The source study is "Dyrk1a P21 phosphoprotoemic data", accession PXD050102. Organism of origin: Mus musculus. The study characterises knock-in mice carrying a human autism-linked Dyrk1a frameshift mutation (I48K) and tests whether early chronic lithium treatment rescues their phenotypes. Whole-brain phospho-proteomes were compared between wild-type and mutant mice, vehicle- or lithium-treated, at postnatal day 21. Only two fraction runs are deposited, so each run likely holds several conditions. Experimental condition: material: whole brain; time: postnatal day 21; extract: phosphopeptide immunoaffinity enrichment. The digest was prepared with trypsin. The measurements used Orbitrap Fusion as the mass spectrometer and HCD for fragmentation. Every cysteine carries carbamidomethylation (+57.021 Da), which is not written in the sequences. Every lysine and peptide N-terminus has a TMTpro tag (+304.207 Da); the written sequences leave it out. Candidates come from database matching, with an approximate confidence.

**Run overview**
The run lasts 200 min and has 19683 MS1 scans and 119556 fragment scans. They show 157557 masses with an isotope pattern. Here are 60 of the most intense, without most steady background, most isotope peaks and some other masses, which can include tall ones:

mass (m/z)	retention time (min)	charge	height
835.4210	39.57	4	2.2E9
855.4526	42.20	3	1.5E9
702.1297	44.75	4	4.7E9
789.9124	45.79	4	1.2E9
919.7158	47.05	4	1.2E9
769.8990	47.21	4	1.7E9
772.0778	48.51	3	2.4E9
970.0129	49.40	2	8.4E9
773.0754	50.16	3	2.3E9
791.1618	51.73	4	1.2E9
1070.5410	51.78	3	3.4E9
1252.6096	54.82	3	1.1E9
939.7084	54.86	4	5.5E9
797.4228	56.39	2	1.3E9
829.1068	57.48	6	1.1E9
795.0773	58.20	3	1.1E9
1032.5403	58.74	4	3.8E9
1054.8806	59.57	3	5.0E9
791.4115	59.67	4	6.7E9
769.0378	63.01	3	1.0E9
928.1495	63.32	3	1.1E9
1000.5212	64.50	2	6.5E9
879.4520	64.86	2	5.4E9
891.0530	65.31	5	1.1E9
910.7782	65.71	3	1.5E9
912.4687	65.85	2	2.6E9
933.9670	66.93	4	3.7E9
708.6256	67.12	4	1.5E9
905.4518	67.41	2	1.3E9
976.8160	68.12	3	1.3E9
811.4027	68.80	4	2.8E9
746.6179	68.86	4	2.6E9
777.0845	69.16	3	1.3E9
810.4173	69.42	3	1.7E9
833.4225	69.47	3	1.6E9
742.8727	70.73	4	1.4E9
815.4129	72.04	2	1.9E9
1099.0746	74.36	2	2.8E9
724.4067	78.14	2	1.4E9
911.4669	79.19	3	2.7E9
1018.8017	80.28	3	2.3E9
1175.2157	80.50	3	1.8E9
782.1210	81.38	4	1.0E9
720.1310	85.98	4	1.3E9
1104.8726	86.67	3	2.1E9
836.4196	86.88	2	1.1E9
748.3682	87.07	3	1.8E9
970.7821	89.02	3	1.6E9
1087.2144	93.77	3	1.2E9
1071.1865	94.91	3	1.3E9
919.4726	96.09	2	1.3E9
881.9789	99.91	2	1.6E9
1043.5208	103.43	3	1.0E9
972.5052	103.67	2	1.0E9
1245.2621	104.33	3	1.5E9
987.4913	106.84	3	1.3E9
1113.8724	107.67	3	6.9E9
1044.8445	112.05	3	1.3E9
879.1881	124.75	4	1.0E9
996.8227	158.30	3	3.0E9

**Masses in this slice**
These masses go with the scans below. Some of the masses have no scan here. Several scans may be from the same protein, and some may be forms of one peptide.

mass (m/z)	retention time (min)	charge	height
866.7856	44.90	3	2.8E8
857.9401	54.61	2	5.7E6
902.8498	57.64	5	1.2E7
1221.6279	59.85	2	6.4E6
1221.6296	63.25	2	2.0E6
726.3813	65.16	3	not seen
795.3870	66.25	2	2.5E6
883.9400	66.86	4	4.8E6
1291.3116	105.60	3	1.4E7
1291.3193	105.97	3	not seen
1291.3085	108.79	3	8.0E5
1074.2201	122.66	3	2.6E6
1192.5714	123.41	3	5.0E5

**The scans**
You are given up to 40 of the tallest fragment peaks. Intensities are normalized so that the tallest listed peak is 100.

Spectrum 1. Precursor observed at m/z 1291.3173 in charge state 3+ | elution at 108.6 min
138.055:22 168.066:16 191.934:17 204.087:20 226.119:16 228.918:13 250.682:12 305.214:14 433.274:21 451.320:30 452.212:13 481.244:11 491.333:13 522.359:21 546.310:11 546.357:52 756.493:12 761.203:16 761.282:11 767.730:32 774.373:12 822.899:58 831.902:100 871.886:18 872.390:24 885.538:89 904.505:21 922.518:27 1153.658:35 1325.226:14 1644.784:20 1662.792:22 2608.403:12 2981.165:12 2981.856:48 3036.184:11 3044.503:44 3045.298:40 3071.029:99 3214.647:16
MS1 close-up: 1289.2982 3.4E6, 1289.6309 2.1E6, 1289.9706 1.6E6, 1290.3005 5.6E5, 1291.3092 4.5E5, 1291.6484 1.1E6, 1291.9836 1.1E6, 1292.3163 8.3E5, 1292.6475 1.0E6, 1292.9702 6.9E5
Suggested sequence: QLPLEPGNPTGQISPQPAPPQEECPSS(+79.97)EAK, 0.55 or QLPLEPGNPTGQISPQPAPPQEECPS(+79.97)SEAK, 0.20 or QLPLEPGNPTGQIS(+79.97)PQPAPPQEECPSSEAK, 0.10
These differ only in where the modification sits.
Source protein: MAP7 domain-containing protein 1 (Map7d1, A2AJI0)
Peak labels for the first candidate:
y1	451.320
y2	522.359
y12 2+	871.886
b1	433.274
b2	546.357
b4	756.493
b5	885.538
b8	1153.658
y6-H3PO4	904.505
y11-H3PO4 2+	774.373
y12-H3PO4	1644.784
y12-H3PO4 2+	822.899
int PPQE	452.212
intact tag	305.214
y12 2+ iso1	872.390

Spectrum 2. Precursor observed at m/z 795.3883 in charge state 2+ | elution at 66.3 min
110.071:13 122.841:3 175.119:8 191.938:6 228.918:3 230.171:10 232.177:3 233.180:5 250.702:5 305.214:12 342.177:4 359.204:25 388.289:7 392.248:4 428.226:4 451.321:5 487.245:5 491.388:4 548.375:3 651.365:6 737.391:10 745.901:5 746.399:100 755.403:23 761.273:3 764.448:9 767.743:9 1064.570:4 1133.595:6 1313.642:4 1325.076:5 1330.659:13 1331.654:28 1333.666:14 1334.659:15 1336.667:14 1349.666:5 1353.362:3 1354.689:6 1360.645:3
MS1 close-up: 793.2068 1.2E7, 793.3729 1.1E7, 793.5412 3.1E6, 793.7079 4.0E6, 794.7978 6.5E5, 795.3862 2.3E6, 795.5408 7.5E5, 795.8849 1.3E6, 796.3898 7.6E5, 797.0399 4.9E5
Suggested sequence: SSATLWNS(+79.97)PSR, 0.99
Source protein: MAP7 domain-containing protein 1 (Map7d1, A2AJI0)
Peak labels:
y1	175.119
y3	359.204
b1	392.248
b4	651.365
b5	764.448
b7	1064.570
y3-NH3	342.177
y4-H3PO4	428.226
b8-H3PO4	1133.595
parent-H3PO4 2+	746.399
intact tag	305.214

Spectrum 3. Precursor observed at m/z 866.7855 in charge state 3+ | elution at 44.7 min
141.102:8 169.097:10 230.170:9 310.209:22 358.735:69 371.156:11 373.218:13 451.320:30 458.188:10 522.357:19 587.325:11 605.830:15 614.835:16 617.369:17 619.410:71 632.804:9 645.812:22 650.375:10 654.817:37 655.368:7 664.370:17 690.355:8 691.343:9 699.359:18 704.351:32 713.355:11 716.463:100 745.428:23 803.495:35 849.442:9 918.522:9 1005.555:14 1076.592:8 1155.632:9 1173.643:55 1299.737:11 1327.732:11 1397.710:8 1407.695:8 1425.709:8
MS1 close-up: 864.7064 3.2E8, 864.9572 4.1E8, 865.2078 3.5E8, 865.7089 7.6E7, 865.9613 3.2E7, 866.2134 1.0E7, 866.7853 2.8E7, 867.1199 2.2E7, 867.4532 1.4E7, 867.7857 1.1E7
Suggested sequence: RSS(+79.97)QPSPTTVPASDSPPAK, 0.55 or RS(+79.97)SQPSPTTVPASDSPPAK, 0.40
These differ only in where the modification sits.
Source protein: MAP7 domain-containing protein 1 (Map7d1, A2AJI0)
Peak labels for the first candidate:
y1	451.320
y2	522.357
y3	619.410
y3 2+	310.209
y4	716.463
y4 2+	358.735
y5	803.495
y6	918.522
y7	1005.555
y8	1076.592
y9	1173.643
y9 2+	587.325
b10	1425.709
b10 2+	713.355
y9-H2O	1155.632
b3-H3PO4	617.369
b4-H3PO4	745.428
b4-H3PO4 2+	373.218
b9-H3PO4 2+	614.835
b9-H2O 2+	654.817
b10-H3PO4	1327.732
b10-H2O	1407.695
b10-H3PO4 2+	664.370
b10-H2O 2+	704.351
b14-H3PO4 2+	849.442
a10	1397.710
int PA-CO	141.102
int PA	169.097
int PASD	371.156
int PASDS	458.188

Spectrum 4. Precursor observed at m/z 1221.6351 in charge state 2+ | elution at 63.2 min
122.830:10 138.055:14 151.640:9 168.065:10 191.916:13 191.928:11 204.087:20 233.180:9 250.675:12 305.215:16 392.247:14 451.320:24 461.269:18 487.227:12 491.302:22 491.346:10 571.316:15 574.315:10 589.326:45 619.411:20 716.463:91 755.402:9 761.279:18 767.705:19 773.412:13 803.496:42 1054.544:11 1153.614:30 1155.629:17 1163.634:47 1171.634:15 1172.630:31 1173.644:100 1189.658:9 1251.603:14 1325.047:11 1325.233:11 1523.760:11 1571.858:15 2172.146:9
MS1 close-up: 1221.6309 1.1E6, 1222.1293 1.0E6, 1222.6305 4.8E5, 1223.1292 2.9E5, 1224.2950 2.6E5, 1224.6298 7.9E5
Suggested sequence: SS(+79.97)QPSPTTVPASDSPPAK, 0.60 or SSQPS(+79.97)PTTVPASDSPPAK, 0.35
These differ only in where the modification sits.
Source protein: MAP7 domain-containing protein 1 (Map7d1, A2AJI0)
Peak labels for the first candidate:
y1	451.320
y3	619.411
y4	716.463
y5	803.496
y9	1173.644
y13	1571.858
b1	392.247
y9-H2O	1155.629
b2-H3PO4	461.269
b3-H3PO4	589.326
b5-H3PO4	773.412
b9-H3PO4	1171.634
b9-H2O	1251.603
parent-H3PO4 2+	1172.630
intact tag	305.215

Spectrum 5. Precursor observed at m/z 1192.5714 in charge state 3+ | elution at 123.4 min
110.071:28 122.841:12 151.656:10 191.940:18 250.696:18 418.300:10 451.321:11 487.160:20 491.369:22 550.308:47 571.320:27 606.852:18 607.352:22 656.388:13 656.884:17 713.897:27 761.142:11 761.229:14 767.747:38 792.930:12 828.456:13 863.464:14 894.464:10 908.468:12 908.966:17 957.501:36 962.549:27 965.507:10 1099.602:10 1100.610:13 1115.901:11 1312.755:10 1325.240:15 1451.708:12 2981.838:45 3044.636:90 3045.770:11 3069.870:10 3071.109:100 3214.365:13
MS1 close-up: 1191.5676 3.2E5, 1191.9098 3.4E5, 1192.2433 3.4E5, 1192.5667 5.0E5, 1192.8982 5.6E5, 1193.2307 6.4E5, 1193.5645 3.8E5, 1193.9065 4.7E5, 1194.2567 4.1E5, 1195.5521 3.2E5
Suggested sequence: LSLSQEHLVDTGACLPS(+79.97)ASST(+79.97)PTSTPELGR, 0.25 or LSLSQEHLVDTGACLPSAS(+79.97)ST(+79.97)PTSTPELGR, 0.20 or LSLSQEHLVDTGACLPSASS(+79.97)T(+79.97)PTSTPELGR, 0.15 or LSLSQEHLVDTGACLPS(+79.97)ASS(+79.97)TPTSTPELGR, 0.10
These differ only in where the modification sits.
Source protein: Protein FAM53A (Fam53a, E9PV82), if the peptide is right
Peak labels for the first candidate:
y5	571.320
y9	957.501
b1	418.300
b6	962.549
b7	1099.602
b7 2+	550.308
b8 2+	606.852
b9 2+	656.388
b10 2+	713.897
b12 2+	792.930
b13 2+	828.456
b14 2+	908.468
imm. H	110.071
b8 2+ iso1	607.352
b9 2+ iso1	656.884
b14 2+ iso1	908.966
b7 iso1	1100.610

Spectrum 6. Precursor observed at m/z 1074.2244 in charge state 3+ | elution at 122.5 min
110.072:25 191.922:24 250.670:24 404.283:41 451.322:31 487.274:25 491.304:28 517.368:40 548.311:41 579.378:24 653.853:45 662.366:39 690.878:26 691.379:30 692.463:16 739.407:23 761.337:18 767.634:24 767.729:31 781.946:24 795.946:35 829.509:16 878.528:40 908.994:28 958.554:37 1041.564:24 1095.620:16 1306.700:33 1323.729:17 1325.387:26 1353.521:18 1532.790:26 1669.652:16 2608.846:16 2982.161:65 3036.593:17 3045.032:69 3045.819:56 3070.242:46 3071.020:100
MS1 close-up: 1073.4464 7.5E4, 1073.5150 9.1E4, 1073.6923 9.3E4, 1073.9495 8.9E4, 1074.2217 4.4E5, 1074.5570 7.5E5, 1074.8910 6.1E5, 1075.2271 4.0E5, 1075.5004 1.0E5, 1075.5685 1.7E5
Suggested sequence: VIPSQEHLDGPLPEPFS(+79.97)N(+0.98)GEIQK, 0.90
Source protein: Na(+)/H(+) exchange regulatory cofactor NHE-RF1 (Nherf1, P70441)
Peak labels:
y1	451.322
y2	579.378
y3	692.463
y5	878.528
b1	404.283
b2	517.368
b5	829.509
b6	958.554
b7	1095.620
b7 2+	548.311
b9	1323.729
b9 2+	662.366
b10 2+	690.878
b11 2+	739.407
b12 2+	795.946
b14 2+	908.994
y11-H3PO4	1532.790
b9-NH3	1306.700
b9-NH3 2+	653.853
parent-H3PO4 3+	1041.564
imm. H	110.072
b10 2+ iso1	691.379

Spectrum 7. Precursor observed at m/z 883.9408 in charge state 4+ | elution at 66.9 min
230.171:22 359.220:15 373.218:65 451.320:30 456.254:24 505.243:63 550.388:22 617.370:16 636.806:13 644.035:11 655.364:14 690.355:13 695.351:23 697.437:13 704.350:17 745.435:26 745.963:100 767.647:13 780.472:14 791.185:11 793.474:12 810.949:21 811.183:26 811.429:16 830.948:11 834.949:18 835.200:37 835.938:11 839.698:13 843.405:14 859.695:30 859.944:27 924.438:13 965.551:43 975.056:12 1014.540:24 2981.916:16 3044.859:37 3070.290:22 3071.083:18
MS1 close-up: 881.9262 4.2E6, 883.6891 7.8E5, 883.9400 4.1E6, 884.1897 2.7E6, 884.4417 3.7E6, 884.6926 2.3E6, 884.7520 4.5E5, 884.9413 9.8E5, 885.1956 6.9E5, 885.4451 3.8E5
Suggested sequence: RSS(+79.97)QPS(+79.97)PTTVPASDS(+79.97)PPAKQDVK, 0.45 or RS(+79.97)SQPS(+79.97)PTTVPASDS(+79.97)PPAKQDVK, 0.35
These differ only in where the modification sits.
Source protein: MAP7 domain-containing protein 1 (Map7d1, A2AJI0)
Peak labels for the first candidate:
y1	451.320
y2	550.388
y4	793.474
y7 2+	697.437
y8 2+	745.963
y13 2+	1014.540
b4	843.405
y9-H3PO4 2+	780.472
y13-H3PO4 2+	965.551
b3-H3PO4	617.370
b4-H3PO4	745.435
b4-H3PO4 2+	373.218
b6-H3PO4 2+	505.243
b10-H3PO4 2+	704.350

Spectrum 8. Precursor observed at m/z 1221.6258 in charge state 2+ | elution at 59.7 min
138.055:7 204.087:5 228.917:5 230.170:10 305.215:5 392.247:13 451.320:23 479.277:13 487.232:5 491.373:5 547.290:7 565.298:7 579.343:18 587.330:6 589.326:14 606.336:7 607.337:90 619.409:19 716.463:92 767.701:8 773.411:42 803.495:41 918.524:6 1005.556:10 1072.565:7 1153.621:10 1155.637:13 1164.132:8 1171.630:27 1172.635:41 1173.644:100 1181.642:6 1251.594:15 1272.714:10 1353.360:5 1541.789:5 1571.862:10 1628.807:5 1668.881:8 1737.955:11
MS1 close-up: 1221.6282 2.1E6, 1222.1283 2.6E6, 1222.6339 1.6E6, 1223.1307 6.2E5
Suggested sequence: SSQPS(+79.97)PTTVPASDSPPAK, 0.99
Source protein: MAP7 domain-containing protein 1 (Map7d1, A2AJI0)
Peak labels:
y1	451.320
y3	619.409
y4	716.463
y5	803.495
y6	918.524
y7	1005.556
y9	1173.644
y9 2+	587.330
y10	1272.714
y13	1571.862
b1	392.247
b2	479.277
b3	607.337
y9-H2O	1155.637
b3-H2O	589.326
b5-H3PO4	773.411
b8-H3PO4	1072.565
b9-H3PO4	1171.630
b9-H2O	1251.594
b13-H3PO4	1541.789
b14-H3PO4	1628.807
a3	579.343
parent-H3PO4 2+	1172.635
intact tag	305.215

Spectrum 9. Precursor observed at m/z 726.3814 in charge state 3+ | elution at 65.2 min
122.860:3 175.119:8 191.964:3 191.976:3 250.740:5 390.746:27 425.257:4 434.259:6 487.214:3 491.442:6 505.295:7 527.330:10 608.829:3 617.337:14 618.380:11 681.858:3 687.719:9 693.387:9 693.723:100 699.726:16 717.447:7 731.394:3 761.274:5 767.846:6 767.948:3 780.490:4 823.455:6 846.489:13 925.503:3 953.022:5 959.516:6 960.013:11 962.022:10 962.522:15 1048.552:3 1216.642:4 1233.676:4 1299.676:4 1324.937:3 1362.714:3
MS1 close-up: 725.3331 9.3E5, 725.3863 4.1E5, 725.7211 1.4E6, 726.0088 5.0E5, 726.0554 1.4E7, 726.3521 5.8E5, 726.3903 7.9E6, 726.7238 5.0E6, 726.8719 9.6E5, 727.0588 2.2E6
Suggested sequence: EALVEPASES(+79.97)PRPALAR, 0.98
Source protein: Na(+)/H(+) exchange regulatory cofactor NHE-RF1 (Nherf1, P70441)
Peak labels:
y1	175.119
y5	527.330
y7	780.490
y7 2+	390.746
b1	434.259
b2	505.295
b3	618.380
b4	717.447
b5	846.489
y8-H3PO4 2+	425.257
y12-H3PO4	1233.676
y12-H3PO4 2+	617.337
y13-H3PO4	1362.714
y13-H3PO4 2+	681.858
y14-H3PO4 2+	731.394
y16-H3PO4 2+	823.455
b10-H3PO4	1299.676
b16-H3PO4 2+	953.022
parent-H3PO4 3+	693.723

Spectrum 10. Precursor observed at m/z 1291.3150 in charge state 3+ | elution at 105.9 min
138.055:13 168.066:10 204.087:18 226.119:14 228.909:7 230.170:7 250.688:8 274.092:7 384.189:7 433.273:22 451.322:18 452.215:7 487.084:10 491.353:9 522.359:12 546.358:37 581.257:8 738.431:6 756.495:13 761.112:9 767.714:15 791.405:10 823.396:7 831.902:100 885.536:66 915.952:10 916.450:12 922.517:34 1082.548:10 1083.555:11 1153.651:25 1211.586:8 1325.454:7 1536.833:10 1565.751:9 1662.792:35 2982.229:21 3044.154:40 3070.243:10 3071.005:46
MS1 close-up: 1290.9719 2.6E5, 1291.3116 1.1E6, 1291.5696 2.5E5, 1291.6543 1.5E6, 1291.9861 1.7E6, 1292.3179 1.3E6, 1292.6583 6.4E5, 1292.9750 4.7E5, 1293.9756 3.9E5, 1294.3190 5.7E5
Suggested sequence: QLPLEPGNPTGQIS(+79.97)PQPAPPQEECPSSEAK, 0.98
Source protein: MAP7 domain-containing protein 1 (Map7d1, A2AJI0)
Peak labels:
y1	451.322
y2	522.359
y4	738.431
y6	922.517
y7	1082.548
y8	1211.586
y11	1565.751
y12	1662.792
y12 2+	831.902
y14 2+	915.952
b1	433.273
b2	546.358
b4	756.495
b5	885.536
b8	1153.651
b12	1536.833
y12-NH3 2+	823.396
int PQ	226.119
int PTGQ	384.189
int PPQE	452.215
int PPQEE	581.257
y14 2+ iso1	916.450
y7 iso1	1083.555

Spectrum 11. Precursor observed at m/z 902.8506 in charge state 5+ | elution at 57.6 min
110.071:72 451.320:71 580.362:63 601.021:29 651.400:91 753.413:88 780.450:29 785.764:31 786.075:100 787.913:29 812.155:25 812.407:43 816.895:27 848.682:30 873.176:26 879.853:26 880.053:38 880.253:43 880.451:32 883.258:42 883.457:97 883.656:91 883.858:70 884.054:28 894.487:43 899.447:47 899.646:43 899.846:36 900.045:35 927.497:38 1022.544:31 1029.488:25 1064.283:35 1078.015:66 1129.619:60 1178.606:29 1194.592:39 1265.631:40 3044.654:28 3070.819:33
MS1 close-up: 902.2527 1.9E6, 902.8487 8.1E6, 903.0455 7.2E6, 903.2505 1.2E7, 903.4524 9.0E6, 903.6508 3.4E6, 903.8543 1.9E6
Suggested sequence: EELLRPQEKS(+79.97)EQAEPPAAADTHEAGDQNEAEK, 0.90
Source protein: Na(+)/H(+) exchange regulatory cofactor NHE-RF1 (Nherf1, P70441)
Peak labels:
y1	451.320
y2	580.362
y3	651.400
y4	780.450
y5	894.487
y6	1022.544
y8	1194.592
y9	1265.631
y12 2+	816.895
y17 2+	1029.488
y18 2+	1078.015
b14 2+	1178.606
b14 3+	786.075
b14-H3PO4 2+	1129.619
parent-H3PO4 5+	883.258
parent-NH3 5+	899.447
imm. H	110.071
parent-H3PO4 5+ iso1	883.457
parent-H3PO4 5+ iso2	883.656
parent-H3PO4 5+ iso3	883.858
parent-NH3 5+ iso1	899.646
parent-NH3 5+ iso2	899.846
parent-NH3 5+ iso3	900.045

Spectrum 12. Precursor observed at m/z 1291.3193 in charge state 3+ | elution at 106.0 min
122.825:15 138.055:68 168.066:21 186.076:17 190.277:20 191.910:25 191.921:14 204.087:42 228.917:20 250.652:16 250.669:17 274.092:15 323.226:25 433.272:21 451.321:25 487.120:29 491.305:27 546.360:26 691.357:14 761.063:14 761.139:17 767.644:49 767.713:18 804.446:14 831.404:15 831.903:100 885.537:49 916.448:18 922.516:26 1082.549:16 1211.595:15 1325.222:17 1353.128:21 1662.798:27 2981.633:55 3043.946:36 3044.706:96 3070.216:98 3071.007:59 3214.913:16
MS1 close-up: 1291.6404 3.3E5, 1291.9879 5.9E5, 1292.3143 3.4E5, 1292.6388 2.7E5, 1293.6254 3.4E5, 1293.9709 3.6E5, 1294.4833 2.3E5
The same precursor as scan 10 and at about the same time. The peaks in common include scan 10's b2, b5, y1, y6, y7, y8, y12 and y12 2+.
Suggested sequence: QLPLEPGNPTGQIS(+79.97)PQPAPPQEECPSSEAK, 0.80 or QLPLEPGNPT(+79.97)GQISPQPAPPQEECPSSEAK, 0.10
These differ only in where the modification sits.
Source protein: MAP7 domain-containing protein 1 (Map7d1, A2AJI0)
Peak labels for the first candidate:
y1	451.321
y6	922.516
y7	1082.549
y8	1211.595
y12	1662.798
y12 2+	831.903
b1	433.272
b2	546.360
b5	885.537

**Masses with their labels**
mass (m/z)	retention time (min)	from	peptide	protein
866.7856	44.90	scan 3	RSS(+79.97)QPSPTTVPASDSPPAK (site uncertain)	Map7d1
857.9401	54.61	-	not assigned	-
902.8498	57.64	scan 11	EELLRPQEKS(+79.97)EQAEPPAAADTHEAGDQNEAEK	Nherf1
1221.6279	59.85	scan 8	SSQPS(+79.97)PTTVPASDSPPAK	Map7d1
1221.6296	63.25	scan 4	SS(+79.97)QPSPTTVPASDSPPAK (site uncertain)	Map7d1
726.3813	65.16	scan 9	EALVEPASES(+79.97)PRPALAR	Nherf1
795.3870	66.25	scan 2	SSATLWNS(+79.97)PSR	Map7d1
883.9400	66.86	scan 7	RSS(+79.97)QPS(+79.97)PTTVPASDS(+79.97)PPAKQDVK (site uncertain)	Map7d1
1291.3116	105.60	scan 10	QLPLEPGNPTGQIS(+79.97)PQPAPPQEECPSSEAK	Map7d1
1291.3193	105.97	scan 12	QLPLEPGNPTGQIS(+79.97)PQPAPPQEECPSSEAK (site uncertain)	Map7d1
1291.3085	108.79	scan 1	QLPLEPGNPTGQISPQPAPPQEECPSS(+79.97)EAK (site uncertain)	Map7d1
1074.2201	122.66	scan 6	VIPSQEHLDGPLPEPFS(+79.97)N(+0.98)GEIQK	Nherf1
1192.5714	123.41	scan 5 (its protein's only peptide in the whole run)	LSLSQEHLVDTGACLPS(+79.97)ASST(+79.97)PTSTPELGR (only a guess)	Fam53a, if the peptide is right (rests on one peptide)

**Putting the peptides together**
- Scans 1, 2, 3, 4, 7, 8, 10 and 12: 5 peptides of MAP7 domain-containing protein 1 (Map7d1, A2AJI0). These scans cover residues 65-94, 113-135 and 275-285 of its 846 residues.
- Scans 6, 9 and 11: 3 peptides of Na(+)/H(+) exchange regulatory cofactor NHE-RF1 (Nherf1, P70441). These scans cover residues 108-139, 239-261 and 266-282 of its 355 residues.